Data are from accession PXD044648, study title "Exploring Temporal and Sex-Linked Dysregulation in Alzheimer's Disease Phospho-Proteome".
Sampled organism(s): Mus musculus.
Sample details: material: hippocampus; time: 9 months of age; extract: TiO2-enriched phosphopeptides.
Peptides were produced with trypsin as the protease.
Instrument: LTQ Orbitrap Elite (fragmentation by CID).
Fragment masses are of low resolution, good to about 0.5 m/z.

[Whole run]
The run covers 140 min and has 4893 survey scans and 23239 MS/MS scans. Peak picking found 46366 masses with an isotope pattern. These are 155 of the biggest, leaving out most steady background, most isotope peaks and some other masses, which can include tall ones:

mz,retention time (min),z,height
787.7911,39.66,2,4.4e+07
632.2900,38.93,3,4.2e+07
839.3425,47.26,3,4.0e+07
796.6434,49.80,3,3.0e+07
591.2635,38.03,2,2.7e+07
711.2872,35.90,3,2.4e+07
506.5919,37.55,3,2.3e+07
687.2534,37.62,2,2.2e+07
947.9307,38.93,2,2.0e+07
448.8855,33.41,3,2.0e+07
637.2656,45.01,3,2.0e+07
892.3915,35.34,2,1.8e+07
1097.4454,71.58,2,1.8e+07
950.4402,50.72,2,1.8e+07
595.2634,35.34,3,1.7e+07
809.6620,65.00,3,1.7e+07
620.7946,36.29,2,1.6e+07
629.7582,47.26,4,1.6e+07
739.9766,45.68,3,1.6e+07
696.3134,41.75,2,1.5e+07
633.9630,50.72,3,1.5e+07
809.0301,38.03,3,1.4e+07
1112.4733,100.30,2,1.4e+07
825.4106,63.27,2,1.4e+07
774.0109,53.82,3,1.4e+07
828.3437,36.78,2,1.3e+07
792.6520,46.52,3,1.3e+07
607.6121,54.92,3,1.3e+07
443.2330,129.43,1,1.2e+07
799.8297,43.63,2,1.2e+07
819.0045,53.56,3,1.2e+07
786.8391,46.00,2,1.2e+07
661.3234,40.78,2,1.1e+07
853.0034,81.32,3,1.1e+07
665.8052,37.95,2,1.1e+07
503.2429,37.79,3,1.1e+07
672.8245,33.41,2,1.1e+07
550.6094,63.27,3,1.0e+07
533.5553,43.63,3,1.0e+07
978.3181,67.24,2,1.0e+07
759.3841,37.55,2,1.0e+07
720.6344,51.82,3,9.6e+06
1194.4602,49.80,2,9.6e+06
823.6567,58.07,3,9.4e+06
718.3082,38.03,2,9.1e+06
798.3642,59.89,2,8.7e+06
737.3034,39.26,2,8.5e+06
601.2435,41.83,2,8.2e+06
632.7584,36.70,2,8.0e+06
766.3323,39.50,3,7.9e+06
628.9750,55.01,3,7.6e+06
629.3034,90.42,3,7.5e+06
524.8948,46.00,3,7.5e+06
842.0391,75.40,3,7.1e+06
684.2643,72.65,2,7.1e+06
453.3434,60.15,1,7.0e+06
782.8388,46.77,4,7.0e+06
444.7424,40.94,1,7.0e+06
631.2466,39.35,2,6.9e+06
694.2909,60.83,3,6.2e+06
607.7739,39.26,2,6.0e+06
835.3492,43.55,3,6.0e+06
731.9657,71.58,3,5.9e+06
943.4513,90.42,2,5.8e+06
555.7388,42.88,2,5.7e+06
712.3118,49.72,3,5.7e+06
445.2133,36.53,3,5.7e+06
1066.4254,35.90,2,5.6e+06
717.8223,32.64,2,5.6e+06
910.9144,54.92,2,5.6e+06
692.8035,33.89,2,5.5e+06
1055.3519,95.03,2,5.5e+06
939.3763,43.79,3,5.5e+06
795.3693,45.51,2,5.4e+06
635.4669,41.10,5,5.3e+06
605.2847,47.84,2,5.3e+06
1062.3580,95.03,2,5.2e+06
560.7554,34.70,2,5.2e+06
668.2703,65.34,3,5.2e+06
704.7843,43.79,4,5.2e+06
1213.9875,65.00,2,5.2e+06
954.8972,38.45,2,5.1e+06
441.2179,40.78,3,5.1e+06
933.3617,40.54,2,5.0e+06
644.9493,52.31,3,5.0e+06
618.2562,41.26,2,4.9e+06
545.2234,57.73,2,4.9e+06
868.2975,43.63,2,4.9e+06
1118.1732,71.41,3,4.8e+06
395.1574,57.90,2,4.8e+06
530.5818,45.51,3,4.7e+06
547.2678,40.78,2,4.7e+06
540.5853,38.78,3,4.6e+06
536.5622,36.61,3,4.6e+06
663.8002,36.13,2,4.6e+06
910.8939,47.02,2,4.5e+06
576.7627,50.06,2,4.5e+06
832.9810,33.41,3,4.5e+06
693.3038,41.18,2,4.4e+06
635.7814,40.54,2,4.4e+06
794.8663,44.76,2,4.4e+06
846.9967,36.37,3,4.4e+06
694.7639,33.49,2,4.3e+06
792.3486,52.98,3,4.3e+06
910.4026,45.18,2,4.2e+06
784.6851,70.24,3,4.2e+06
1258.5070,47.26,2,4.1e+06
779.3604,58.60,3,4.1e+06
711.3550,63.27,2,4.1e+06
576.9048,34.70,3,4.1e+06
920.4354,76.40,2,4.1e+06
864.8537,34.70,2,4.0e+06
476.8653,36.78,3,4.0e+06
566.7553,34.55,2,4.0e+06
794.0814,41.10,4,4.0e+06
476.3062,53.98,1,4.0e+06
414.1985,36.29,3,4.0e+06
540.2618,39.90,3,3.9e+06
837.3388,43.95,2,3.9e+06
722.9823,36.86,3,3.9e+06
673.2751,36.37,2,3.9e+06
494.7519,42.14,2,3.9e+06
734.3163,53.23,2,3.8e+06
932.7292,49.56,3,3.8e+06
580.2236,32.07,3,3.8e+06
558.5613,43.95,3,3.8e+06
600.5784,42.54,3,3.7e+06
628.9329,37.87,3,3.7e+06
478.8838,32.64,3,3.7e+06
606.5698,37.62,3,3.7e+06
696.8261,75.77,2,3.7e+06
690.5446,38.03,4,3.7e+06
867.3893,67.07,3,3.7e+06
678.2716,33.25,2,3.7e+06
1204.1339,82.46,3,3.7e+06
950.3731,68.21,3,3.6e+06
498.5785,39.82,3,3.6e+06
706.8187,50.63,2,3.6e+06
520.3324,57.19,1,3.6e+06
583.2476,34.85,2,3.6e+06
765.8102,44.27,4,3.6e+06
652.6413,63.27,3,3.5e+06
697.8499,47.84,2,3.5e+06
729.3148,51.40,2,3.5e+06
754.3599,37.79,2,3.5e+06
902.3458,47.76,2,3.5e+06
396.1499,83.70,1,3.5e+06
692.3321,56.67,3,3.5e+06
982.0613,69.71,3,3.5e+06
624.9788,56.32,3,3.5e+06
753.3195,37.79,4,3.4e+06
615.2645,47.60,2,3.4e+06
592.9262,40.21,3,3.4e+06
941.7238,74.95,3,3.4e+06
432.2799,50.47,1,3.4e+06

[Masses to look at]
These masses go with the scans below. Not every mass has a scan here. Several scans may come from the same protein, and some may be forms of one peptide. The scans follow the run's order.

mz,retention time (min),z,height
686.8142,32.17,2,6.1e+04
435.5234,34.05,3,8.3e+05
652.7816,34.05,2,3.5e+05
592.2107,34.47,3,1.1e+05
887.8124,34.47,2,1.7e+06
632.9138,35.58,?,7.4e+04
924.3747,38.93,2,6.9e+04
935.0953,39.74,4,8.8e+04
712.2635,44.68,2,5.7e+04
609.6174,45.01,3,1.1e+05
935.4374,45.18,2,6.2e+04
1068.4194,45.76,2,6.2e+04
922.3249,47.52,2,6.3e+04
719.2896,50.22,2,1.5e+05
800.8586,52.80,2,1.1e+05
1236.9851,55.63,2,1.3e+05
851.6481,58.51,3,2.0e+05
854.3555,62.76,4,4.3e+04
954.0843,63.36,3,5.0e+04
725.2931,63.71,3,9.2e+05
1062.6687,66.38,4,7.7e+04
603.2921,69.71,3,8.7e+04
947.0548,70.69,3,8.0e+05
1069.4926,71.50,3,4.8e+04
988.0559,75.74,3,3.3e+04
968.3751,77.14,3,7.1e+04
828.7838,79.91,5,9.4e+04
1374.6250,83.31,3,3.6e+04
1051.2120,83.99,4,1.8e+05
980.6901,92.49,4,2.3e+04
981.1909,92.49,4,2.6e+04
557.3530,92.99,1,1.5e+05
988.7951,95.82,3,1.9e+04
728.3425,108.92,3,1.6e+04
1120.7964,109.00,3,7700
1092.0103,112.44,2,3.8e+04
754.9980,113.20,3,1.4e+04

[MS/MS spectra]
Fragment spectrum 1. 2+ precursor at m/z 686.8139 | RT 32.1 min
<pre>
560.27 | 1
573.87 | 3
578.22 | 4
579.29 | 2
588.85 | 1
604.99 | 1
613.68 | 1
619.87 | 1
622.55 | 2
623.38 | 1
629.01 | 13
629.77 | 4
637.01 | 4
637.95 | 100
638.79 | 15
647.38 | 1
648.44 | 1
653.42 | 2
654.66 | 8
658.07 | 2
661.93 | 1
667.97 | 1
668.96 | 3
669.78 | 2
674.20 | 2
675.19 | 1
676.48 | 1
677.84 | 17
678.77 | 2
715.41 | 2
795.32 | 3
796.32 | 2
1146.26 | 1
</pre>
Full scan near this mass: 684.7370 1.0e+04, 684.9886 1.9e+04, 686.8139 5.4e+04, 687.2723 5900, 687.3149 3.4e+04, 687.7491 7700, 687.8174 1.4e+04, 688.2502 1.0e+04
Explained peaks: none
Top hit: not identified

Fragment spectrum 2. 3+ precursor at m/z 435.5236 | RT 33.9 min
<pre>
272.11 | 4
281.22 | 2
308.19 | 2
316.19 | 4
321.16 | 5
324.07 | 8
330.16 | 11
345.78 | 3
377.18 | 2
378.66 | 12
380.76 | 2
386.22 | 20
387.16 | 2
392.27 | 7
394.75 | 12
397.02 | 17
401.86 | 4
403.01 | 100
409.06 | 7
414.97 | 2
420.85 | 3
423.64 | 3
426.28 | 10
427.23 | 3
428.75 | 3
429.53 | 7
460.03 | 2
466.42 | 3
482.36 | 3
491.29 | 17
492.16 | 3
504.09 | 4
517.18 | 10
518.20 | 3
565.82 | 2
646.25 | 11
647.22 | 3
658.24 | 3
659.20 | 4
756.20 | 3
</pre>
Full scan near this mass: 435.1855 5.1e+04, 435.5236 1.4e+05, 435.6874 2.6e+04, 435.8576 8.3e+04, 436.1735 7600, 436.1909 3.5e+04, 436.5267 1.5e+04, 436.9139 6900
Explained peaks: y2 (272.11), y3 (386.22), y4 (517.18), y5 (646.25), y6(2+) (392.27), y8(2+) (491.29), b2 (324.07), b5 (659.20), b5(2+) (330.16), b6(2+) (394.75), b5-H3PO4(2+) (281.22), b6-H3PO4(2+) (345.78), precursor-H3PO4(3+) (403.01), y3 iso1 (387.16), y4 iso1 (518.20), y5 iso1 (647.22)
Top hit: RS(ph)PTHEMNPR
Confidence in the match: very high, 99%
Source protein: Opalin (Opalin, Q7M750)

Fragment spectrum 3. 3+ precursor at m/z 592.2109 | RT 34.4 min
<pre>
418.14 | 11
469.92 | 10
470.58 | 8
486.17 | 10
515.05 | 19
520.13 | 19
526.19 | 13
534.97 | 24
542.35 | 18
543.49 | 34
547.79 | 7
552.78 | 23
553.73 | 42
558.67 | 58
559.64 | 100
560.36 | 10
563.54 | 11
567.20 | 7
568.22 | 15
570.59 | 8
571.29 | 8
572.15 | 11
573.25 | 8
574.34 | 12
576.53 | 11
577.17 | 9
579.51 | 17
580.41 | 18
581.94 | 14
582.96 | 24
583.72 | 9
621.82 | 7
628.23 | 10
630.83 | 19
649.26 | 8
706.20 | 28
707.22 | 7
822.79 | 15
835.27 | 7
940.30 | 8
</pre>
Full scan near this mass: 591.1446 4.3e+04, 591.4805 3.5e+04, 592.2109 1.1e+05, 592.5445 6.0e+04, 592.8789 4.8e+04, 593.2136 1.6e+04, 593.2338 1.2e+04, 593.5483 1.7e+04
Explained peaks: y4 (520.13), y5 (649.26), y6 (706.20), y7 (835.27), y7(2+) (418.14), y10(2+) (630.83), b5 (515.05), b8 (940.30), b8(2+) (470.58), b9(2+) (534.97), b10(2+) (563.54), b11(2+) (628.23), y10-H3PO4(2+) (581.94), y10-H2O(2+) (621.82), b9-H3PO4(2+) (486.17), b9-H2O(2+) (526.19), precursor-H3PO4(3+) (559.64), y6 iso1 (707.22)
Top hit: GEAEQS(ph)EEEGEEEDK
Confidence in the match: high, 90%
Source protein: Microtubule-associated protein 1B (Map1b, P14873)

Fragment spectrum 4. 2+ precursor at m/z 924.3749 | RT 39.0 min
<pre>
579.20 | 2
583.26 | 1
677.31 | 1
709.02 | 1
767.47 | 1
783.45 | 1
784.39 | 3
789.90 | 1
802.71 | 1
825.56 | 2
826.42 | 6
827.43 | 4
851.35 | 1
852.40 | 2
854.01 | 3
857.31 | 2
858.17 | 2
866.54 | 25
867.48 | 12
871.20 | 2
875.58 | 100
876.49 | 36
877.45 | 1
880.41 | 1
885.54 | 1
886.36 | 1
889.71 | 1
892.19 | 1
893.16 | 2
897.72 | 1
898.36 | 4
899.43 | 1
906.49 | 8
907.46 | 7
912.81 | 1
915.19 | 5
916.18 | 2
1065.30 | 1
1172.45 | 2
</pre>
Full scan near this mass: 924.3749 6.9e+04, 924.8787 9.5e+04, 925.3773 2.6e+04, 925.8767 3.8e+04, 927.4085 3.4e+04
Explained peaks: y8 (898.36), b5-H3PO4 (579.20), b8-H3PO4 (852.40), precursor-H3PO4(2+) (875.58), y8 iso1 (899.43)
Top hit: RTHS(ph)DASDDEAFTTSK
Confidence in the match: low, 60%
Other contenders: RT(ph)HSDASDDEAFTTSK, very low, 20%; RTHSDAS(ph)DDEAFTTSK, very low, 10%
The fragments leave the site open.
Source protein: Rho GTPase-activating protein 5 (Arhgap5, P97393)

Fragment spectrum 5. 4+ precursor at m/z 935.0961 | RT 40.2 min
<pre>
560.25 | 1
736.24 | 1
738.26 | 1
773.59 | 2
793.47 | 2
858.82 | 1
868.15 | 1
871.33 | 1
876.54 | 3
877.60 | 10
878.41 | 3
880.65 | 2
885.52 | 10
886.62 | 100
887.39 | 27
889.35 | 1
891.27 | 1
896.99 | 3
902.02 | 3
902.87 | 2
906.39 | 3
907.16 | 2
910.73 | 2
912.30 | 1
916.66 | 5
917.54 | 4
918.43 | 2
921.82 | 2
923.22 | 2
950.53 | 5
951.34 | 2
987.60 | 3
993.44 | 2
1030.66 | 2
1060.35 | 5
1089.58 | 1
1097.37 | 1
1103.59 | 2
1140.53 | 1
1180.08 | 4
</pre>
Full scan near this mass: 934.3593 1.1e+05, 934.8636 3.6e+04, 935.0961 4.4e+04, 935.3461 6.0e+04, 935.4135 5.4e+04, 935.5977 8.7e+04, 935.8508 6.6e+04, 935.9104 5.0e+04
Explained peaks: y26(3+) (950.53), y32(3+) (1180.08), y25-H3PO4(3+) (885.52)
Top hit: AETEEAEEPEEDGEDNASGS(ph)ASKHS(ph)PTEDDESAK
Confidence in the match: very low, 15%
Other contenders: AETEEAEEPEEDGEDNASGSAS(ph)KHS(ph)PTEDDESAK, very low, 15%; AETEEAEEPEEDGEDNAS(ph)GSASKHS(ph)PTEDDESAK, very low, 10%; AETEEAEEPEEDGEDNASGSASKHS(ph)PTEDDES(ph)AK, very low, 10%; anything else, low, 50%
The fragments leave the site open.
Source protein: Microtubule-associated protein 1B (Map1b, P14873), if the peptide is right

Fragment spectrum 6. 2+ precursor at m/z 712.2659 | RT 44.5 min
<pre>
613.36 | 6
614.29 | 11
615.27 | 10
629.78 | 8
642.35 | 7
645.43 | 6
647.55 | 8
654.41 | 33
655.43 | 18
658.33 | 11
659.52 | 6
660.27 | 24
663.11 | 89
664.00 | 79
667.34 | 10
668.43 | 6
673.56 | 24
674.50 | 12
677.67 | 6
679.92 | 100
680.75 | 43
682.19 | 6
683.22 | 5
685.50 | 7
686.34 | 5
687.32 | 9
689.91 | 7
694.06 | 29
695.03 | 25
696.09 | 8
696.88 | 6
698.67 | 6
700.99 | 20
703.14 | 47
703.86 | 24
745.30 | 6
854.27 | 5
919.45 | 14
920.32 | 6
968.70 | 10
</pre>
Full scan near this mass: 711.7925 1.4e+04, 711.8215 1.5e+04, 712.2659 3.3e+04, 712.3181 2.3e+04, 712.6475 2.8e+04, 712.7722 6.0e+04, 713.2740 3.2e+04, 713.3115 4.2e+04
Explained peaks: y5 (682.19), precursor-H3PO4(2+) (663.11), precursor-H2O(2+) (703.14)
Top hit: S(ph)QGSTSNSDWM(ox)K
Confidence in the match: low, 40%
Other contenders: SQGSTS(ph)NSDWM(ox)K, very low, 5%; SQGS(ph)TSNSDWM(ox)K, very low, 5%; anything else, low, 50%
The fragments leave the site open.
Source protein: Microtubule-associated protein 1B (Map1b, P14873), if the peptide is right

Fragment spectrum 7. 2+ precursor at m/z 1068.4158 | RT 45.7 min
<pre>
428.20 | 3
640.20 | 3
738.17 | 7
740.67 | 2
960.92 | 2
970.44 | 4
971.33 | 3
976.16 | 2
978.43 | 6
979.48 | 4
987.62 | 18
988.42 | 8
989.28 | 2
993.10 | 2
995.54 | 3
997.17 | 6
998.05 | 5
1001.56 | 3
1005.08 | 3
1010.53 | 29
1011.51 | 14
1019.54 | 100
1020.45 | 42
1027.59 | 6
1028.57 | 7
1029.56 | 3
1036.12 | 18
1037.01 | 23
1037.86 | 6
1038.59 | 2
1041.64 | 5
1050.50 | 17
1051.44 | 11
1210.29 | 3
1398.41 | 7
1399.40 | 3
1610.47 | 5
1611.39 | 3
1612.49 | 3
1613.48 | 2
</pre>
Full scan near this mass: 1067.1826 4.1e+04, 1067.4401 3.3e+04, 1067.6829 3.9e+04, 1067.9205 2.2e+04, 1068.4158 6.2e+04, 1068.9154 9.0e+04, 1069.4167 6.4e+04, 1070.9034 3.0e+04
Explained peaks: y7 (976.16), y9 (1210.29), y11 (1398.41), y13 (1610.47), b6 (738.17), b9 (997.17), b4-H3PO4 (428.20), b6-H3PO4 (640.20), precursor-H3PO4(2+) (1019.54), y11 iso1 (1399.40), y13 iso1 (1611.39)
Top hit: TTRS(ph)PDTSAYC(cam)YETM(ox)EK
Confidence in the match: moderate, 75%
Other contenders: TT(ph)RSPDTSAYC(cam)YETM(ox)EK, very low, 10%; T(ph)TRSPDTSAYC(cam)YETM(ox)EK, very low, 5%
The fragments leave the site open.
Source protein: Microtubule-associated protein 1B (Map1b, P14873)

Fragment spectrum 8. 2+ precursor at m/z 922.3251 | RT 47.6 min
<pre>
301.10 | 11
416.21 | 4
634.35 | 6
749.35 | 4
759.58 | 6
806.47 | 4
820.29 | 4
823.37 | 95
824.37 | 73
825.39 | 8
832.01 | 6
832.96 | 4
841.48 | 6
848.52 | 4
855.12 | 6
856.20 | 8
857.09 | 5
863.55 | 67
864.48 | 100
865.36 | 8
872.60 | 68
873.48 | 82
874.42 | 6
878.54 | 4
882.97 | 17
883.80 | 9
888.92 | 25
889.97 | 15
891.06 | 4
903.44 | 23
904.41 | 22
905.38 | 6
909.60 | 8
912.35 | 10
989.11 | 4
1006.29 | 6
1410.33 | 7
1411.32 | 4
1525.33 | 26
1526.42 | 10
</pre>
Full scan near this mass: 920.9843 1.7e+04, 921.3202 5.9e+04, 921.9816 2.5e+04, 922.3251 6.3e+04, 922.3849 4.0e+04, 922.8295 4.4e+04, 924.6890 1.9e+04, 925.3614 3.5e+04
Explained peaks: y3 (301.10), y4 (416.21), y6 (634.35), y7 (749.35), b8-H2O (1006.29), b12-H2O (1410.33), b13-H2O (1525.33), precursor-H3PO4(2+) (873.48), b12-H2O iso1 (1411.32), b13-H2O iso1 (1526.42)
Top hit: EHC(cam)DS(ph)EGEADAFDPGK
Confidence in the match: high, 90%
Source protein: Bromodomain-containing protein 9 (Brd9, Q3UQU0)

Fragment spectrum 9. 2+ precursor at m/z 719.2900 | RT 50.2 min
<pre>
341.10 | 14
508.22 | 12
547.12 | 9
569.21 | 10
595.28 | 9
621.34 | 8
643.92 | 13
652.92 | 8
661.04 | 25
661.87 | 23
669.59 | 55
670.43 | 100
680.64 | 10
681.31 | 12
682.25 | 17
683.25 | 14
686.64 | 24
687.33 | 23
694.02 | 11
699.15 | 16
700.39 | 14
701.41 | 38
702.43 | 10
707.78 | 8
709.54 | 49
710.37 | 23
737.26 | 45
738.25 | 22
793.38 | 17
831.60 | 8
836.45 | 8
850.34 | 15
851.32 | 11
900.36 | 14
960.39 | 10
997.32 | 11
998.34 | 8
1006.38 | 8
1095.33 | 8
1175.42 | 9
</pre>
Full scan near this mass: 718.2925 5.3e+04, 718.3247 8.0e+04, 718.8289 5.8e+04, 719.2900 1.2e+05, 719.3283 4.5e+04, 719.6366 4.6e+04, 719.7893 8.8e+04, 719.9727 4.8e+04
Explained peaks: y4 (508.22), y5 (595.28), y7 (793.38), y8 (960.39), y10 (1175.42), y11-H2O(2+) (652.92), b5-H3PO4 (547.12), precursor-H3PO4(2+) (670.43)
Top hit: DM(ox)SQS(ph)PTSSFVR
Confidence in the match: high, 95%
Source protein: Dedicator of cytokinesis protein 10 (Dock10, Q8BZN6)

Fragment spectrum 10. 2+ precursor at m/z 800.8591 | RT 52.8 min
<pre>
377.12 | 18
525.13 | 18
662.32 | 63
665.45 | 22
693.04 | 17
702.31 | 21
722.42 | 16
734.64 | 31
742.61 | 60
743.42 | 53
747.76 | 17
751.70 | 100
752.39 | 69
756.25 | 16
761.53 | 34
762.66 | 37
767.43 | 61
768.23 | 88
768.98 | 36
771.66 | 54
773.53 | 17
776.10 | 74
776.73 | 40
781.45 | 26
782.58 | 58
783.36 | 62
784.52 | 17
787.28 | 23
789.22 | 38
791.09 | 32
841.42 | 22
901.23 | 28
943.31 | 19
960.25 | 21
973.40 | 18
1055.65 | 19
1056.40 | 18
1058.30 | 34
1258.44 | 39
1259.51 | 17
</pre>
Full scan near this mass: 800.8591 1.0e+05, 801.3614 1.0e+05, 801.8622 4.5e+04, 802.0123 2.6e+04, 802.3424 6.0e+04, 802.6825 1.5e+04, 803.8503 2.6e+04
Explained peaks: y3 (377.12), y6 (662.32), y7 (776.10), y8 (943.31), y9 (1058.30), y11 (1258.44), y12(2+) (665.45), y9-H3PO4 (960.25), y14-H2O(2+) (756.25), b6-H2O (525.13), b9-H3PO4 (841.42), precursor-H3PO4(2+) (751.70), y11 iso1 (1259.51)
Top hit: ASLASLDS(ph)NPSTTEK
Confidence in the match: high, 90%
Source protein: Dedicator of cytokinesis protein 10 (Dock10, Q8BZN6)

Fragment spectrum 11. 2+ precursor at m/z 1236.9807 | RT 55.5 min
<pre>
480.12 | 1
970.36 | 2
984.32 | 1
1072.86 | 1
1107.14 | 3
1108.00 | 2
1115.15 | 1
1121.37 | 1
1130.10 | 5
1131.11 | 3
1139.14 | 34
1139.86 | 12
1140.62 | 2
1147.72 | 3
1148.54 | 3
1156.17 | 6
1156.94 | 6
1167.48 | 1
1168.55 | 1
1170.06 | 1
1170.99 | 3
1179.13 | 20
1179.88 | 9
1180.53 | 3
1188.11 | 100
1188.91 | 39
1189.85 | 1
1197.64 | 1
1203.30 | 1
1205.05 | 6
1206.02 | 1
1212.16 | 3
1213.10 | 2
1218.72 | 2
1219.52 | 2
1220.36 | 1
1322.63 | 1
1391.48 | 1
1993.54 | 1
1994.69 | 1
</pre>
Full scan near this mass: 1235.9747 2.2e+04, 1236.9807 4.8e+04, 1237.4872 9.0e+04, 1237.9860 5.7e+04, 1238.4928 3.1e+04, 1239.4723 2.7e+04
Explained peaks: y8 (984.32), y19(2+) (1180.53), b11 (1322.63), b10-H3PO4 (1167.48), b12-H3PO4 (1391.48), precursor-H3PO4(2+) (1188.11), b10-H3PO4 iso1 (1168.55)
Top hit: IAELEEERS(ph)QGS(ph)TSNSDWM(ox)K
Confidence in the match: moderate, 70%
Other contenders: IAELEEERS(ph)QGSTS(ph)NSDWM(ox)K, very low, 5%; anything else, very low, 25%
The fragments leave the site open.
Source protein: Microtubule-associated protein 1B (Map1b, P14873), if the peptide is right

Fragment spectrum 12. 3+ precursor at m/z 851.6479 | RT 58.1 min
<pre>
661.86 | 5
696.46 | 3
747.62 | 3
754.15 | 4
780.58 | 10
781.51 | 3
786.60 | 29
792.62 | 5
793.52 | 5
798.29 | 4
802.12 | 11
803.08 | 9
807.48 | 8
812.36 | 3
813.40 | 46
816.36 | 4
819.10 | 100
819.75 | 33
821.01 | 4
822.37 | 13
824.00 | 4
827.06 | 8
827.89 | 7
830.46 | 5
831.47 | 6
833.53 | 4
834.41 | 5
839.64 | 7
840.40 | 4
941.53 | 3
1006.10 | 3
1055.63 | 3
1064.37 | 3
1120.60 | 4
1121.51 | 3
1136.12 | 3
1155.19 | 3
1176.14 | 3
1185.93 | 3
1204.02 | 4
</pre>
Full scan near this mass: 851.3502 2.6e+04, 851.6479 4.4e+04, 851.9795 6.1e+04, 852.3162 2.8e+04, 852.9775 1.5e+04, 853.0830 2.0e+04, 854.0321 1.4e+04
Explained peaks: y8 (1064.37), b11(2+) (661.86), b19(2+) (1204.02), b12-H3PO4(2+) (696.46), b19-H3PO4(2+) (1155.19), precursor-H3PO4(3+) (819.10)
Top hit: IAELEEERS(ph)QGS(ph)TSNS(ph)DWM(ox)K
Confidence in the match: very low, 20%
Other contenders: IAELEEERS(ph)QGS(ph)TS(ph)NSDWM(ox)K, very low, 15%; IAELEEERS(ph)QGS(ph)T(ph)SNSDWM(ox)K, very low, 10%; anything else, low, 55%
The fragments leave the site open.
Source protein: Microtubule-associated protein 1B (Map1b, P14873), if the peptide is right

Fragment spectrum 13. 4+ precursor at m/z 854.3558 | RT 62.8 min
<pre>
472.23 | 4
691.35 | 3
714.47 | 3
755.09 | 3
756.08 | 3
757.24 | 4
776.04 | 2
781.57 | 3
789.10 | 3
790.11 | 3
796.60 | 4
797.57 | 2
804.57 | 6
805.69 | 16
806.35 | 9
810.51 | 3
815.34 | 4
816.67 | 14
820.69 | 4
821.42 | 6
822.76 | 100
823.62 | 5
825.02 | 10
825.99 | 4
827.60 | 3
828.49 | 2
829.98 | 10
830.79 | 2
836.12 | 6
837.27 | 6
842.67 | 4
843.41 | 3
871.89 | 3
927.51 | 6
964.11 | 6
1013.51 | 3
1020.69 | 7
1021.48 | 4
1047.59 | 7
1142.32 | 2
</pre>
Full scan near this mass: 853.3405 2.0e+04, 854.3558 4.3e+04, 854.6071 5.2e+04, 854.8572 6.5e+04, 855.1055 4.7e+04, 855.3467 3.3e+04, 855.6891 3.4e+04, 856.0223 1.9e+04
Explained peaks: y4 (472.23), y6 (714.47), y7 (843.41), y15(2+) (927.51), precursor-H3PO4(4+) (829.98)
Top hit: GSAESPDEGITTTEGEGEC(cam)EQT(ph)PEELEPVEK
Confidence in the match: low, 40%
Other contenders: GSAES(ph)PDEGITTTEGEGEC(cam)EQTPEELEPVEK, very low, 10%; anything else, low, 50%
The fragments leave the site open.
Source protein: Microtubule-associated protein 1B (Map1b, P14873), if the peptide is right

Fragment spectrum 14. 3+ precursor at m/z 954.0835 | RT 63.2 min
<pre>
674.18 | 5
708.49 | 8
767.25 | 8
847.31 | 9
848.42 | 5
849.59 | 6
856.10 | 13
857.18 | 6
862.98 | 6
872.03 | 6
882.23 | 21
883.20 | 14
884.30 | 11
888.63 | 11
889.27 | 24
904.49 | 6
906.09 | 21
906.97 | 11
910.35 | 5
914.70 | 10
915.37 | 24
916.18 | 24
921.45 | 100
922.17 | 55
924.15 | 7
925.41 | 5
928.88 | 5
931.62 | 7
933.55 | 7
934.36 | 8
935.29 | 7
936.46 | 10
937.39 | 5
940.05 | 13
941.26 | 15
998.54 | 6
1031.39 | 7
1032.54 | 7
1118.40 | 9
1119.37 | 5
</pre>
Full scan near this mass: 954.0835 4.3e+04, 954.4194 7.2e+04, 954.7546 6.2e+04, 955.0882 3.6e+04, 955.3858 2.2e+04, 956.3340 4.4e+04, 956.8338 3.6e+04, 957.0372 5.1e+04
Explained peaks: y7 (847.31), y8 (934.36), y9 (1031.39), y10 (1118.40), y13(2+) (708.49), y15(2+) (856.10), y17(2+) (940.05), b15(2+) (872.03), y9-H3PO4 (933.55), b16(2+) or b17-H3PO4(2+) (915.37), precursor-H3PO4(3+) (921.45), y7 iso1 (848.42), y10 iso1 (1119.37)
Top hit: DVSDERLS(ph)PAKS(ph)PSLSPSPPS(ph)PIEK
Confidence in the match: very low, 20%
Other contenders: DVSDERLS(ph)PAKS(ph)PSLSPS(ph)PPSPIEK, very low, 15%; DVS(ph)DERLSPAKS(ph)PSLSPSPPS(ph)PIEK, very low, 10%; DVS(ph)DERLSPAKS(ph)PSLSPS(ph)PPSPIEK, very low, 10%; anything else, low, 45%
The fragments leave the site open.
Source protein: Microtubule-associated protein 1B (Map1b, P14873), if the peptide is right

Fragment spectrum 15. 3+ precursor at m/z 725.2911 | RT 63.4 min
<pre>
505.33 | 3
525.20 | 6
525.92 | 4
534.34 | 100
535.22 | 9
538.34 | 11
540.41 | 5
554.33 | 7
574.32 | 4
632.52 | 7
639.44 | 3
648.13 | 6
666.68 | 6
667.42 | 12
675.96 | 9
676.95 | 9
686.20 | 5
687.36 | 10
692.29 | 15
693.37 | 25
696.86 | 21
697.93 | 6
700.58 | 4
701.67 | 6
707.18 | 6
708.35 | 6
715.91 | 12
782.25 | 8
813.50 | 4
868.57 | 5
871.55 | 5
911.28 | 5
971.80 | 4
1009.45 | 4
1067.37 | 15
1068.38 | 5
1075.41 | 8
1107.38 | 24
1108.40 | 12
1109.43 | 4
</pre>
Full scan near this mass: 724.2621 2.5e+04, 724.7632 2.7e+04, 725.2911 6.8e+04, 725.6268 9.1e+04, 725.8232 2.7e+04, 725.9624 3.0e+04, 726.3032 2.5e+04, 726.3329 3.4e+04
Explained peaks: y9 (1067.37), y9(2+) (534.34), y11(2+) (632.52), y12(2+) (696.86), y15(2+) (868.57), b6 (667.42), b7 (782.25), b8 (911.28), b10 (1107.38), b10-H3PO4 (1009.45), y9 iso1 (1068.38), b10 iso1 (1108.40)
Top hit: ASLS(ph)PMDEPVPDSES(ph)PVEK
Confidence in the match: moderate, 65%
Other contenders: AS(ph)LSPMDEPVPDSES(ph)PVEK, very low, 20%; anything else, very low, 15%
The fragments leave the site open.
Source protein: Microtubule-associated protein 1B (Map1b, P14873)

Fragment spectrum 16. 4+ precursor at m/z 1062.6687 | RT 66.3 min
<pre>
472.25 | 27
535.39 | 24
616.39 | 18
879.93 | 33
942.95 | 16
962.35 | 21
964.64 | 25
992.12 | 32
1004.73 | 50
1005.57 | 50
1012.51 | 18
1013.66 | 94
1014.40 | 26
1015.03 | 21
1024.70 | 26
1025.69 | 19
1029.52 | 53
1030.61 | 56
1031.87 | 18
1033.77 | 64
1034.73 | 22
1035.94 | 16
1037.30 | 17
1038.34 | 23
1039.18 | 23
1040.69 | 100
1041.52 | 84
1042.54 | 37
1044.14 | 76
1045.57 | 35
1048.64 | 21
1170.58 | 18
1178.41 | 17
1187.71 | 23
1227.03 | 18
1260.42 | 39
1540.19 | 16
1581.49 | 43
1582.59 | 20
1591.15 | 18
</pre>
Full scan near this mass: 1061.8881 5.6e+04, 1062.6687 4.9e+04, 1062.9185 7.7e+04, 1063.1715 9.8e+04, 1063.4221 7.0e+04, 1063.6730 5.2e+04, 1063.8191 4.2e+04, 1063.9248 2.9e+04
Explained peaks: none
Top hit: none found

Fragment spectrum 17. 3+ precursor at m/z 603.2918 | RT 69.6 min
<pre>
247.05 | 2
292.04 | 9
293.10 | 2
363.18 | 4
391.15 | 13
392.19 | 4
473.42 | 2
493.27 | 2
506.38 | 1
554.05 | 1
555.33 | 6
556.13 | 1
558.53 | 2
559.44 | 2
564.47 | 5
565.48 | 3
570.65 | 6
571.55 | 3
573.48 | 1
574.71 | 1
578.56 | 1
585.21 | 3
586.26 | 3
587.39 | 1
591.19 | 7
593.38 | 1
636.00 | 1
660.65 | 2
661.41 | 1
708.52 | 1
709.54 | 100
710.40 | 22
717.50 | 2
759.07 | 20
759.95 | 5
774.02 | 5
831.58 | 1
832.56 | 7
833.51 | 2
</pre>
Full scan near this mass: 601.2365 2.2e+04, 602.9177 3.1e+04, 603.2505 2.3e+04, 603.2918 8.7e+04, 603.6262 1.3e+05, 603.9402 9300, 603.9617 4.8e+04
Explained peaks: y12(2+) (709.54), y13(2+) (759.07), y14(2+) (832.56), b3 (292.04), b4 (391.15), b6-NH3 (585.21), a4 (363.18), b4 iso1 (392.19)
Top hit: SGFVPNVVHSS(ph)EEVIK
Confidence in the match: low, 50%
Other contenders: SGFVPNVVHS(ph)SEEVIK, low, 40%
The fragments leave the site open.
Source protein: Ras-related protein Rab-39B (Rab39b, Q8BHC1)

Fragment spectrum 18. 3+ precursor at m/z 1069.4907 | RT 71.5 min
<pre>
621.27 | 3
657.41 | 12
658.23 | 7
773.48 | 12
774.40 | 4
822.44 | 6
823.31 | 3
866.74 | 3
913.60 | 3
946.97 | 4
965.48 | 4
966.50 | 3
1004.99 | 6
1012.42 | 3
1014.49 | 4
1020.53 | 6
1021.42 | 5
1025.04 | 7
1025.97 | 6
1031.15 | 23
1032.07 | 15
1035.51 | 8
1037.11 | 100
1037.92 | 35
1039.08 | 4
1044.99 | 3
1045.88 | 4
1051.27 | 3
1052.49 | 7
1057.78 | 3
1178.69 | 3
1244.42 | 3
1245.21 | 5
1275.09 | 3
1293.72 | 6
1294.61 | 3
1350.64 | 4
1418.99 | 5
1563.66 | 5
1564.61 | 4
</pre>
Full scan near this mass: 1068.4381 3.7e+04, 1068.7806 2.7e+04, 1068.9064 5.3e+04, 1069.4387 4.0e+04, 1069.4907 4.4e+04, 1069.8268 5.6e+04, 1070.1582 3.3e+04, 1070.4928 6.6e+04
Explained peaks: y9 (1014.49), y14(2+) (822.44), y21(2+) (1178.69), y23(2+) (1293.72), b6 (621.27), b9 (965.48), b15 (1563.66), b23(2+) (1275.09), b18-H3PO4(2+) (946.97), precursor-H3PO4(3+) (1037.11), b15 iso1 (1564.61)
Top hit: ASVLHITENGPTEVDYS(ph)PSDIQDSSLSHK
Confidence in the match: moderate, 80%
Other contenders: anything else, very low, 20%
Source protein: Microtubule-associated protein 1B (Map1b, P14873), if the peptide is right

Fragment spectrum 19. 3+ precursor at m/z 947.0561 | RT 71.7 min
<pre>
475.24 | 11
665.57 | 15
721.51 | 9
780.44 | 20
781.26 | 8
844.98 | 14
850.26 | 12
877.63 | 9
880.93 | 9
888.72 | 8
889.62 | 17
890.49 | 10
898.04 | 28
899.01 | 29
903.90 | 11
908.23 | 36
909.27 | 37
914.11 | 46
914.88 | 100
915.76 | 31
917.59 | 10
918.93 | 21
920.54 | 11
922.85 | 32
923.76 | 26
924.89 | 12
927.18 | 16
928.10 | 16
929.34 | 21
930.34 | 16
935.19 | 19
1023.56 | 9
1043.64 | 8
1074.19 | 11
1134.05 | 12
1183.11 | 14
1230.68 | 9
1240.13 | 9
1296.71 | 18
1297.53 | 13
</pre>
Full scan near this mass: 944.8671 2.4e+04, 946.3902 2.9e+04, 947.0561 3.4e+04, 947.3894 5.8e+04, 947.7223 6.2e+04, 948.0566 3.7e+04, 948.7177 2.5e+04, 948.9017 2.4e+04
Explained peaks: y4 (475.24), y6 (721.51), y7 (850.26), y11(2+) (665.57), y13(2+) (780.44), y14(2+) (844.98), y15(2+) (909.27), y17(2+) (1023.56), y18(2+) (1074.19), b8 (908.23), b20(2+) (1183.11), b22(2+) (1296.71), y16-H3PO4(2+) (917.59), precursor-H3PO4(3+) (914.88)
Top hit: DVM(ox)SDETNNEETES(ph)PSQEFVNITK
Confidence in the match: moderate, 80%
Other contenders: DVM(ox)SDETNNEETESPS(ph)QEFVNITK, very low, 5%; anything else, very low, 15%
The fragments leave the site open.
Source protein: Microtubule-associated protein 1B (Map1b, P14873)

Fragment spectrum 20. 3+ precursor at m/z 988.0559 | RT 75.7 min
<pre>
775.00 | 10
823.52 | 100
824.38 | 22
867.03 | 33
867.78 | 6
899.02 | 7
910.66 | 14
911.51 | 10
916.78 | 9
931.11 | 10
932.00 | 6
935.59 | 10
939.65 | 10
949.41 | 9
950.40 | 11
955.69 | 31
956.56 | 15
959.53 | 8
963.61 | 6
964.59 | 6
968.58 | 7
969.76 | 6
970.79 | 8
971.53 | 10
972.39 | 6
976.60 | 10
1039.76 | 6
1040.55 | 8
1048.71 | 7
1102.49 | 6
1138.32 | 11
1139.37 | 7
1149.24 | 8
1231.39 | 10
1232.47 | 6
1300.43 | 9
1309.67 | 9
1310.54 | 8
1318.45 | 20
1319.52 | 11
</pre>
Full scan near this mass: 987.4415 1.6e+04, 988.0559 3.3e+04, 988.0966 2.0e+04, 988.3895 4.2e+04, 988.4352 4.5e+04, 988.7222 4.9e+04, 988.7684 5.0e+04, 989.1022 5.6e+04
Explained peaks: y8 (976.60), y19(2+) (1149.24), y22(2+) (1309.67), y16-H3PO4(2+) (935.59), precursor-H3PO4(3+) (955.69)
Top hit: SEQSSM(ox)SIEFGQES(ph)PEHSFAM(ox)DFSR
Confidence in the match: low, 60%
Other contenders: SEQSSM(ox)SIEFGQESPEHSFAM(ox)DFS(ph)R, very low, 15%; SEQSSM(ox)SIEFGQESPEHS(ph)FAM(ox)DFSR, very low, 10%; anything else, very low, 15%
The fragments leave the site open.
Source protein: a variant or close relative of Microtubule-associated protein 1B (Map1b, P14873)

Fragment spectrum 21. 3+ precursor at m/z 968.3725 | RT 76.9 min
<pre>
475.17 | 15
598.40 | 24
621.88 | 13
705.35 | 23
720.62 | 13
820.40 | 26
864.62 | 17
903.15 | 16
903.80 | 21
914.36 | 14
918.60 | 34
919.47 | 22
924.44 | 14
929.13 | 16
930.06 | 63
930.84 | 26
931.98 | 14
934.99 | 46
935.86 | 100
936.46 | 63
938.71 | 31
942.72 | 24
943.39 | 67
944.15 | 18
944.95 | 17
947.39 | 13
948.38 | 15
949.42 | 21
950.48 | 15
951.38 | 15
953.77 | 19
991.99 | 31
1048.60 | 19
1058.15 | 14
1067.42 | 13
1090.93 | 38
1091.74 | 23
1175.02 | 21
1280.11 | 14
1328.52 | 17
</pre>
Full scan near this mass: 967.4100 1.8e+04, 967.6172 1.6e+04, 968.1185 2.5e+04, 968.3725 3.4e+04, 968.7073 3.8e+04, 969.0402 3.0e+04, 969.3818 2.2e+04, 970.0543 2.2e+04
Explained peaks: y4 (475.17), y10(2+) (621.88), y11(2+) (705.35), y13(2+) (820.40), y15(2+) (949.42), b22(2+) (1328.52), b16-H3PO4(2+) (914.36), precursor-H3PO4(3+) (935.86)
Top hit: DVMSDETNNEETES(ph)PS(ph)QEFVNITK
Confidence in the match: moderate, 80%
Other contenders: anything else, very low, 20%
Source protein: Microtubule-associated protein 1B (Map1b, P14873), if the peptide is right

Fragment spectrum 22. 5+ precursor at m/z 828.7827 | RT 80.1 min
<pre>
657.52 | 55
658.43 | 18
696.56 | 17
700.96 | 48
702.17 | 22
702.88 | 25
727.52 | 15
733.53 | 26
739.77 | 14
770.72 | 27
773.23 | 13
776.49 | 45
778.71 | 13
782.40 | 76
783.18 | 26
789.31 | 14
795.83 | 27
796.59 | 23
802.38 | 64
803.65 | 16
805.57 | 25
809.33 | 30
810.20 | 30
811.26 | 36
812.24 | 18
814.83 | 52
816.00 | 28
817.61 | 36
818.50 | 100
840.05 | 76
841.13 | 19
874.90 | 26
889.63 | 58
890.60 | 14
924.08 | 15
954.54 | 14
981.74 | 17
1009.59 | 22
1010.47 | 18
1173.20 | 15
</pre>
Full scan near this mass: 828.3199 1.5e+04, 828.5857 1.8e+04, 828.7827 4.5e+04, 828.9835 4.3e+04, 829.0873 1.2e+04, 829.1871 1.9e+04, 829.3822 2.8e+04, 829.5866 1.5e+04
Explained peaks: y7 (773.23), y12(2+) (657.52), y13(2+) (700.96), y15(2+) (840.05), y16(2+) (889.63), y22(3+) (802.38), b15(2+) (817.61), precursor-H3PO4(5+) (809.33)
Top hit: QS(ph)PDHPTLGASVLHITENGPTEVDYSPSDIQDSSLSHK with an M+1 precursor
Confidence in the match: low, 40%
Other contenders: QSPDHPTLGAS(ph)VLHITENGPTEVDYSPSDIQDSSLSHK with an M+1 precursor, very low, 15%; QSPDHPTLGAS(ph)VLHITEN(deam)GPTEVDYSPSDIQDSSLSHK, very low, 10%; QSPDHPTLGASVLHIT(ph)ENGPTEVDYSPSDIQDSSLSHK with an M+1 precursor, very low, 5%; anything else, very low, 30%
Source protein: Microtubule-associated protein 1B (Map1b, P14873), if the peptide is right

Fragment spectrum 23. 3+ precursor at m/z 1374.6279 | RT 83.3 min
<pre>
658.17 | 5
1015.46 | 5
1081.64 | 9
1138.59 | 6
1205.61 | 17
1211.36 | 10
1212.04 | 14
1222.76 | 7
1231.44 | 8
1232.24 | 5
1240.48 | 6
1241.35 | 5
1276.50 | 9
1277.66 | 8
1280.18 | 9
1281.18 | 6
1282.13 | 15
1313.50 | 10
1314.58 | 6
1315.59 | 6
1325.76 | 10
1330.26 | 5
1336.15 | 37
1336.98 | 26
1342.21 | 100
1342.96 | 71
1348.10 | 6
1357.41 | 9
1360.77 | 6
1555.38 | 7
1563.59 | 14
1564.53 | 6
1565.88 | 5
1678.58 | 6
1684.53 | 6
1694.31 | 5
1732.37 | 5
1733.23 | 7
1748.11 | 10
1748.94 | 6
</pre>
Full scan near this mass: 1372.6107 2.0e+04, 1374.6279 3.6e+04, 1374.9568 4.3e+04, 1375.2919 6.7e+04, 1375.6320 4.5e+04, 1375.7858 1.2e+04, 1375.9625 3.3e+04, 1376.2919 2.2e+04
Explained peaks: y6 (658.17), y12 (1313.50), y14 (1563.59), y15 (1678.58), y20(2+) (1081.64), y21(2+) (1138.59), y33(2+) (1748.11), y34(3+) (1211.36), y36(3+) (1282.13), b23(2+) (1222.76), b24(2+) (1280.18), b24-H3PO4(2+) (1231.44), y34-H2O(3+) or y34-NH3(3+) (1205.61), precursor-H3PO4(3+) (1342.21), y12 iso1 (1314.58), y14 iso1 (1564.53)
Top hit: (pyro)-QS(ph)PDHPTLGASVLHITENGPTEVDYSPSDIQDSSLSHK
Confidence in the match: very low, 35%
Other contenders: (pyro)-QSPDHPTLGAS(ph)VLHITENGPTEVDYSPSDIQDSSLSHK, very low, 10%; anything else, low, 55%
The fragments leave the site open.
Source protein: Microtubule-associated protein 1B (Map1b, P14873), if the peptide is right

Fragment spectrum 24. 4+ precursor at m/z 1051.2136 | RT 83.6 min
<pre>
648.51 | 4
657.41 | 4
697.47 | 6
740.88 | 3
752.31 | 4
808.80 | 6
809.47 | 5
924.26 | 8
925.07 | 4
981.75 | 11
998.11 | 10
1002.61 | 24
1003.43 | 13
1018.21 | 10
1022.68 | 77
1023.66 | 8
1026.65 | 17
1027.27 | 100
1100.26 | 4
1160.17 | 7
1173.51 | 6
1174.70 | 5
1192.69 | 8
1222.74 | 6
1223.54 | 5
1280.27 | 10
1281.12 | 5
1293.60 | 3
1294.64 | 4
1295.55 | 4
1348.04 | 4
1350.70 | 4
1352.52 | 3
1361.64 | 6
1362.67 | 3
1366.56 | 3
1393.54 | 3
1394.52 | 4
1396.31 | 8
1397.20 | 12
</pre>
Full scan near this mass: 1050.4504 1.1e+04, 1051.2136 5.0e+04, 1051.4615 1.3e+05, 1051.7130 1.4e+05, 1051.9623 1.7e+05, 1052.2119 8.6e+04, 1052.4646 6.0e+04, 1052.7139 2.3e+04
Explained peaks: y12(2+) (657.41), y13(2+) (740.88), y23(2+) (1293.60), y33(3+) (1192.69), b13 (1366.56), b14(2+) (752.31), b23(2+) (1222.74), b24(2+) (1280.27), b25(2+) (1361.64), y12-H2O (1295.55), b26-H3PO4(2+) (1396.31), precursor-H3PO4(4+) (1026.65)
Top hit: (pyro)-QS(ph)PDHPTLGASVLHITENGPTEVDYS(ph)PSDIQDSSLSHK
Confidence in the match: very low, 20%
Other contenders: (pyro)-QS(ph)PDHPTLGASVLHITENGPTEVDYSPSDIQDSSLS(ph)HK, very low, 10%; (pyro)-QS(ph)PDHPTLGASVLHITENGPTEVDYSPSDIQDSS(ph)LSHK, very low, 10%; (pyro)-QS(ph)PDHPTLGASVLHITENGPTEVDYSPSDIQDS(ph)SLSHK, very low, 10%; anything else, low, 50%
The fragments leave the site open.
Source protein: Microtubule-associated protein 1B (Map1b, P14873), if the peptide is right

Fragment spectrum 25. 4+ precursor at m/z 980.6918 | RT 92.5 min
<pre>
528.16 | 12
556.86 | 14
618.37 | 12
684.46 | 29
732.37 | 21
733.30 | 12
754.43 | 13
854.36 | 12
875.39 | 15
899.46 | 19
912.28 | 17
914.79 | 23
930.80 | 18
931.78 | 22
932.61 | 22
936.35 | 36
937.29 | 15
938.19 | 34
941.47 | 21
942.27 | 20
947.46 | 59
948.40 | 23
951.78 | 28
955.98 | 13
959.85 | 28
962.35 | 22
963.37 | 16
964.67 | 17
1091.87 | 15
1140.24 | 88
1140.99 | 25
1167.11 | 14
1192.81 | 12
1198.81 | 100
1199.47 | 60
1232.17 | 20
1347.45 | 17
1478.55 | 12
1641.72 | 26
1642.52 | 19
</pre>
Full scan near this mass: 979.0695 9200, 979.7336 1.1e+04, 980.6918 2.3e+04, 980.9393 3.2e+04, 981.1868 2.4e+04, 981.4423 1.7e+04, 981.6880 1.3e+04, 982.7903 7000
Explained peaks: y6 (732.37), y10(2+) (556.86), y13(2+) (684.46), y16(2+) (854.36), y17(2+) (938.19), y20(2+) (1091.87), y21(2+) (1140.24), b5 (618.37), b7 (875.39), b12 (1478.55), b13 (1641.72), y8-NH3 (941.47), y6 iso1 (733.30)
Top hit: TFQQIQEEEDDDYPGSYS(ph)PQDPSAGPLLTEELIK
Confidence in the match: moderate, 70%
Other contenders: TFQQIQEEEDDDYPGS(ph)YSPQDPSAGPLLTEELIK, very low, 10%; TFQQIQEEEDDDYPGSY(ph)SPQDPSAGPLLTEELIK, very low, 5%
The fragments leave the site open.
Source protein: Regulation of nuclear pre-mRNA domain-containing protein 1B (Rprd1b, Q9CSU0)

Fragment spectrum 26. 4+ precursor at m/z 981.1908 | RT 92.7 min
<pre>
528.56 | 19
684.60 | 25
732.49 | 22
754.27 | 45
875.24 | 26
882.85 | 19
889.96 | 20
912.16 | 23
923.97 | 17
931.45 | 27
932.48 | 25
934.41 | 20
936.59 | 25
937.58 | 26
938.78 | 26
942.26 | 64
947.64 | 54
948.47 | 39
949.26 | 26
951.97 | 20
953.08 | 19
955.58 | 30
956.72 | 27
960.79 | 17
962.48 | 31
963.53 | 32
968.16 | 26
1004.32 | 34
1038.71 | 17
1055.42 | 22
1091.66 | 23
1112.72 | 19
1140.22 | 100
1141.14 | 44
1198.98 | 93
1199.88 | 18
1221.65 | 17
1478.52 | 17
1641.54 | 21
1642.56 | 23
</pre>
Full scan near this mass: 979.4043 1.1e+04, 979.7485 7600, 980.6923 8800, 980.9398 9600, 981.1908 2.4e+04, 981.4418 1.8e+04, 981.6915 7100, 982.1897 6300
Explained peaks: y6 (732.49), y9 (1055.42), y10 (1112.72), y13(2+) (684.60), y20(2+) (1091.66), y21(2+) (1140.22), y22(2+) (1221.65), b7 (875.24), b8 (1004.32), b12 (1478.52), b13 (1641.54), y29-H2O(2+) (1642.56)
Top hit: TFQQIQEEEDDDYPGSYS(ph)PQDPSAGPLLTEELIK with an M+2 precursor
Confidence in the match: moderate, 70%
Other contenders: TFQQIQEEEDDDYPGS(ph)YSPQDPSAGPLLTEELIK with an M+2 precursor, very low, 10%; TFQQIQEEEDDDYPGSY(ph)SPQDPSAGPLLTEELIK with an M+2 precursor, very low, 5%; anything else, very low, 15%
The fragments leave the site open.
Source protein: Regulation of nuclear pre-mRNA domain-containing protein 1B (Rprd1b, Q9CSU0)

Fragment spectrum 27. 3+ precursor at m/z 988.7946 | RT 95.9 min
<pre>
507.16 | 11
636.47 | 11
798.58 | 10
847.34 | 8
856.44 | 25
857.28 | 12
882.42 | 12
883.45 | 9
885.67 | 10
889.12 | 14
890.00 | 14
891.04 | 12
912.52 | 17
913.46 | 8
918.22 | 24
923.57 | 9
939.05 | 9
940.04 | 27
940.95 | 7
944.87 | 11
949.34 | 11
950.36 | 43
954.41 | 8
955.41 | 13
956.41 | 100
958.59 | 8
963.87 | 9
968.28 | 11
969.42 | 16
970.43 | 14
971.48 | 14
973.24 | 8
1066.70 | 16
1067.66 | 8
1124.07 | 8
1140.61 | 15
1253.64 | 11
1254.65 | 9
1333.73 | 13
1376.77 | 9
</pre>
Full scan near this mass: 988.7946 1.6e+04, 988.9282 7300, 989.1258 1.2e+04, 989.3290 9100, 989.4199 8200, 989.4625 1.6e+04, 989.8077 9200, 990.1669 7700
Explained peaks: y5 (507.16), y8 (882.42), y11(2+) (636.47), y15(2+) (856.44), y19(2+) (1066.70), y24(2+) (1376.77), y24(3+) (918.22), b10 (1140.61), b11 (1253.64), b15-H3PO4(2+) (798.58), b20-H3PO4(2+) (1124.07), precursor-H3PO4(3+) (956.41), b11 iso1 (1254.65)
Top hit: VLS(ph)PLRSPPLLGSES(ph)PYEDFLSADSK
Confidence in the match: very low, 35%
Other contenders: VLSPLRS(ph)PPLLGSES(ph)PYEDFLSADSK, very low, 15%; VLS(ph)PLRS(ph)PPLLGSESPYEDFLSADSK, very low, 15%; VLS(ph)PLRSPPLLGS(ph)ESPYEDFLSADSK, very low, 15%; anything else, very low, 20%
The fragments leave the site open.
Source protein: Microtubule-associated protein 1B (Map1b, P14873), if the peptide is right

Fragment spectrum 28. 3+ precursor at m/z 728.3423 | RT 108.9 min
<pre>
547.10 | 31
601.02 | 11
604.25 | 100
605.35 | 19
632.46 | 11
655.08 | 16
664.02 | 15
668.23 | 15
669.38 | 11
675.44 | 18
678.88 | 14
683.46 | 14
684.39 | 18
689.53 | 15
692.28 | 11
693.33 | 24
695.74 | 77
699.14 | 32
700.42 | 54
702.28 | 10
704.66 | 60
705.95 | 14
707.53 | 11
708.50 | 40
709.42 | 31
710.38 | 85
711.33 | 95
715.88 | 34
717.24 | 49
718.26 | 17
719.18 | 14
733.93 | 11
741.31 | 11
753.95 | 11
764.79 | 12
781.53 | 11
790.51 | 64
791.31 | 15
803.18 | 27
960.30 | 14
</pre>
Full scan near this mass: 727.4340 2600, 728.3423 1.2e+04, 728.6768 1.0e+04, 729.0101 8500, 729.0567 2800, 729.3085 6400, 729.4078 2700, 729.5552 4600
Explained peaks: y5 (547.10), y6 (604.25), y7 (717.24), y13(2+) (708.50), y14(2+) (764.79), b6 (655.08), b13(2+) (733.93), b14(2+) (790.51), b14-H3PO4(2+) (741.31), precursor-H3PO4(3+) (695.74), y6 iso1 (605.35), y7 iso1 (718.26)
Top hit: SSSS(ph)PELQTLQDILGDLGDK
Confidence in the match: low, 50%
Other contenders: S(ph)SSSPELQTLQDILGDLGDK, very low, 15%; SSS(ph)SPELQTLQDILGDLGDK, very low, 10%; SS(ph)SSPELQTLQDILGDLGDK, very low, 10%; anything else, very low, 15%
The fragments leave the site open.
Source protein: Tuberin (Tsc2, Q61037)

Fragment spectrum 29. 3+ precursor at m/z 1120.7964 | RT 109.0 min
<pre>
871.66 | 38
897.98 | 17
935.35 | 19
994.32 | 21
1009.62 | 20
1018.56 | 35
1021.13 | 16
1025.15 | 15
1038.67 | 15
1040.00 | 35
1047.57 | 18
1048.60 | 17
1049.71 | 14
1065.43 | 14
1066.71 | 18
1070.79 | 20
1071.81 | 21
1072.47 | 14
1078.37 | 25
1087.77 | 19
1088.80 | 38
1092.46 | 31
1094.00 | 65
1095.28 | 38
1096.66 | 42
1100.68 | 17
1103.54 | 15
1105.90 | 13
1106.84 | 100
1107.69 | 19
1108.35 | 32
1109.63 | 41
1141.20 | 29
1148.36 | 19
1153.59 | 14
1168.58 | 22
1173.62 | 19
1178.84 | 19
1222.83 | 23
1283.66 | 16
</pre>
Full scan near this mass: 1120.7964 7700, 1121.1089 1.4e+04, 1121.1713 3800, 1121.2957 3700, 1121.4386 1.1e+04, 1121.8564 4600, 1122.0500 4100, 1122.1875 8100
Explained peaks: b20(2+) (1106.84)
Top hit: EDDSEGEESEEEEEGEEEGSESESRSVKVK with an M+1 precursor
Confidence in the match: low, 40%
Other contenders: SDFTHLAEHAC(cam)C(cam)FSEASESSLDEATKDC(cam)R, very low, 15%; anything else, low, 45%
The evidence is split between these peptides.
Source protein: SWI/SNF-related matrix-associated actin-dependent regulator of chromatin subfamily A member 4 (Smarca4, Q3TKT4), if the peptide is right

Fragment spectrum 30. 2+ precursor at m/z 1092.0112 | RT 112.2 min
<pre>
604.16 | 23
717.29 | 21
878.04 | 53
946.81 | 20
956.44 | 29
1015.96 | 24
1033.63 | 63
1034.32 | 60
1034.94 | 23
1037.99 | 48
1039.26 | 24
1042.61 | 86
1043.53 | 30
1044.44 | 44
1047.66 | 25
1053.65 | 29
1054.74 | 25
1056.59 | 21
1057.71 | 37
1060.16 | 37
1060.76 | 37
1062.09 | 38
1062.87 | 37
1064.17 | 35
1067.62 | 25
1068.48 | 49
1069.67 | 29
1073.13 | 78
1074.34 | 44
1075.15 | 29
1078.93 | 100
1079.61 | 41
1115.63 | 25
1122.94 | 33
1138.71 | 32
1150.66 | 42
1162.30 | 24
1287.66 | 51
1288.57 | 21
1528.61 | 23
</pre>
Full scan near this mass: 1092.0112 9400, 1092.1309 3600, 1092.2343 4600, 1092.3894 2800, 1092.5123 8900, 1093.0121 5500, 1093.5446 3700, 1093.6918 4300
Explained peaks: y6 (604.16), y7 (717.29), y12 (1287.66), y14 (1528.61), y16(2+) (878.04), y10-NH3 (1056.59), precursor-H3PO4(2+) (1042.61), y12 iso1 (1288.57)
Top hit: S(ph)SSSPELQTLQDILGDLGDK
Confidence in the match: low, 45%
Other contenders: SSSS(ph)PELQTLQDILGDLGDK, very low, 30%; SS(ph)SSPELQTLQDILGDLGDK, very low, 10%; SSS(ph)SPELQTLQDILGDLGDK, very low, 5%
The fragments leave the site open.
Source protein: Tuberin (Tsc2, Q61037)

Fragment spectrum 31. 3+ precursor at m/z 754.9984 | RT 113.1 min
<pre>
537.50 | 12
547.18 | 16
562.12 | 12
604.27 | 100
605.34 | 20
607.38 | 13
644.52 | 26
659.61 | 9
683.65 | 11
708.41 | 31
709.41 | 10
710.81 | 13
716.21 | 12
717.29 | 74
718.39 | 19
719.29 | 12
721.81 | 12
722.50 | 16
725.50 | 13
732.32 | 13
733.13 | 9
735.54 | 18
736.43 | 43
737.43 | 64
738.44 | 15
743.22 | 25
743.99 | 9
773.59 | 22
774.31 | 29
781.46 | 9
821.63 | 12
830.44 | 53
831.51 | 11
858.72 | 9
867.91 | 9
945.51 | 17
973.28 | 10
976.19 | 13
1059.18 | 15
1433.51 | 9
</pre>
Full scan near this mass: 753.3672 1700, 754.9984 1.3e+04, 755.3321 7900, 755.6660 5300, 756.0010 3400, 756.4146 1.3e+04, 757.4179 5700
Explained peaks: y5 (547.18), y6 (604.27), y8 (830.44), y9 (945.51), y10(2+) (537.50), y12(2+) (644.52), y13(2+) (708.41), b8 (976.19), b11(2+) (659.61), b12 (1433.51), b15(2+) (858.72), b17(2+) (973.28), b14-H3PO4(2+) (781.46), y7 or b12(2+) (717.29), b19(2+) or b9-H2O (1059.18), precursor-H3PO4(3+) (722.50), y6 iso1 (605.34), y8 iso1 (831.51)
Top hit: SSS(ph)S(ph)PELQTLQDILGDLGDK
Confidence in the match: very low, 25%
Other contenders: SS(ph)SS(ph)PELQTLQDILGDLGDK, very low, 25%; S(ph)SSS(ph)PELQTLQDILGDLGDK, very low, 25%; SS(ph)S(ph)SPELQTLQDILGDLGDK, very low, 5%; anything else, very low, 20%
The fragments leave the site open.
Source protein: Tuberin (Tsc2, Q61037), if the peptide is right

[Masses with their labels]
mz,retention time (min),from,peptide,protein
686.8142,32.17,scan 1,not assigned,-
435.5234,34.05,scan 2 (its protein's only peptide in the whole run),RS(ph)PTHEMNPR,Opalin (rests on one peptide)
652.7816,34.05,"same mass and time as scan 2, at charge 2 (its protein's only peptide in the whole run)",RS(ph)PTHEMNPR,Opalin (rests on one peptide)
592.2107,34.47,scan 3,GEAEQS(ph)EEEGEEEDK,Map1b
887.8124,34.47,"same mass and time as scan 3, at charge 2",GEAEQS(ph)EEEGEEEDK,Map1b
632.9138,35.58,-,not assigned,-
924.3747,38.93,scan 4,RTHS(ph)DASDDEAFTTSK (site uncertain),Arhgap5
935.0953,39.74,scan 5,AETEEAEEPEEDGEDNASGS(ph)ASKHS(ph)PTEDDESAK (only a guess),"Map1b, if the peptide is right"
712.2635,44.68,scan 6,S(ph)QGSTSNSDWM(ox)K (only a guess),"Map1b, if the peptide is right"
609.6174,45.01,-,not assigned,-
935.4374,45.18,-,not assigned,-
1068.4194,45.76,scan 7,TTRS(ph)PDTSAYC(cam)YETM(ox)EK (site uncertain),Map1b
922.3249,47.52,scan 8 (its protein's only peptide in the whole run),EHC(cam)DS(ph)EGEADAFDPGK,Brd9 (rests on one peptide)
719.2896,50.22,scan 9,DM(ox)SQS(ph)PTSSFVR,Dock10
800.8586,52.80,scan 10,ASLASLDS(ph)NPSTTEK,Dock10
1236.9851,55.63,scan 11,IAELEEERS(ph)QGS(ph)TSNSDWM(ox)K (uncertain),"Map1b, if the peptide is right"
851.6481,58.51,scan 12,IAELEEERS(ph)QGS(ph)TSNS(ph)DWM(ox)K (only a guess),"Map1b, if the peptide is right"
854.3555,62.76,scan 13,GSAESPDEGITTTEGEGEC(cam)EQT(ph)PEELEPVEK (only a guess),"Map1b, if the peptide is right"
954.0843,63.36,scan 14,DVSDERLS(ph)PAKS(ph)PSLSPSPPS(ph)PIEK (only a guess),"Map1b, if the peptide is right"
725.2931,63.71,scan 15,ASLS(ph)PMDEPVPDSES(ph)PVEK (site uncertain),Map1b
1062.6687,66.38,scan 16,not assigned,-
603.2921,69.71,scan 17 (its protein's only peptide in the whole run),SGFVPNVVHSS(ph)EEVIK (site uncertain),Rab39b (rests on one peptide)
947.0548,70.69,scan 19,DVM(ox)SDETNNEETES(ph)PSQEFVNITK (site uncertain),Map1b
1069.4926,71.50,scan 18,ASVLHITENGPTEVDYS(ph)PSDIQDSSLSHK (uncertain),"Map1b, if the peptide is right"
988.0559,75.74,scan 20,SEQSSM(ox)SIEFGQES(ph)PEHSFAM(ox)DFSR (site uncertain),a variant or close relative of Map1b
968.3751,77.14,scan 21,DVMSDETNNEETES(ph)PS(ph)QEFVNITK (uncertain),"Map1b, if the peptide is right"
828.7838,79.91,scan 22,QS(ph)PDHPTLGASVLHITENGPTEVDYSPSDIQDSSLSHK with an M+1 precursor (only a guess),"Map1b, if the peptide is right"
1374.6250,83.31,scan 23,(pyro)-QS(ph)PDHPTLGASVLHITENGPTEVDYSPSDIQDSSLSHK (only a guess),"Map1b, if the peptide is right"
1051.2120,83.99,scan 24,(pyro)-QS(ph)PDHPTLGASVLHITENGPTEVDYS(ph)PSDIQDSSLSHK (only a guess),"Map1b, if the peptide is right"
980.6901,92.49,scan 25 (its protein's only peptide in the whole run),TFQQIQEEEDDDYPGSYS(ph)PQDPSAGPLLTEELIK (site uncertain),Rprd1b (rests on one peptide)
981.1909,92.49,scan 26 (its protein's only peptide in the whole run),TFQQIQEEEDDDYPGSYS(ph)PQDPSAGPLLTEELIK with an M+2 precursor (site uncertain),Rprd1b (rests on one peptide)
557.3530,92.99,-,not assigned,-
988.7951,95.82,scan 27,VLS(ph)PLRSPPLLGSES(ph)PYEDFLSADSK (only a guess),"Map1b, if the peptide is right"
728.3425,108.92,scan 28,SSSS(ph)PELQTLQDILGDLGDK (site uncertain),Tsc2
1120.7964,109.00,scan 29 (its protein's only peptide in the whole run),EDDSEGEESEEEEEGEEEGSESESRSVKVK with an M+1 precursor (only a guess),"Smarca4, if the peptide is right (rests on one peptide)"
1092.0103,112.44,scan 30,S(ph)SSSPELQTLQDILGDLGDK (site uncertain),Tsc2
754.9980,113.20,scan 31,SSS(ph)S(ph)PELQTLQDILGDLGDK (only a guess),"Tsc2, if the peptide is right"

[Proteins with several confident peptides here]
- Scans 3, 7, 15, 19 and 20: 5 peptides of Microtubule-associated protein 1B (Map1b, P14873) or of its close relatives. Scans 5, 6, 11, 12, 13, 14, 18, 21, 22, 23, 24 and 27 may belong here too.
- Scans 9 and 10: 2 peptides of Dedicator of cytokinesis protein 10 (Dock10, Q8BZN6). These scans cover residues 873-884 and 1288-1302 of its 2187 residues.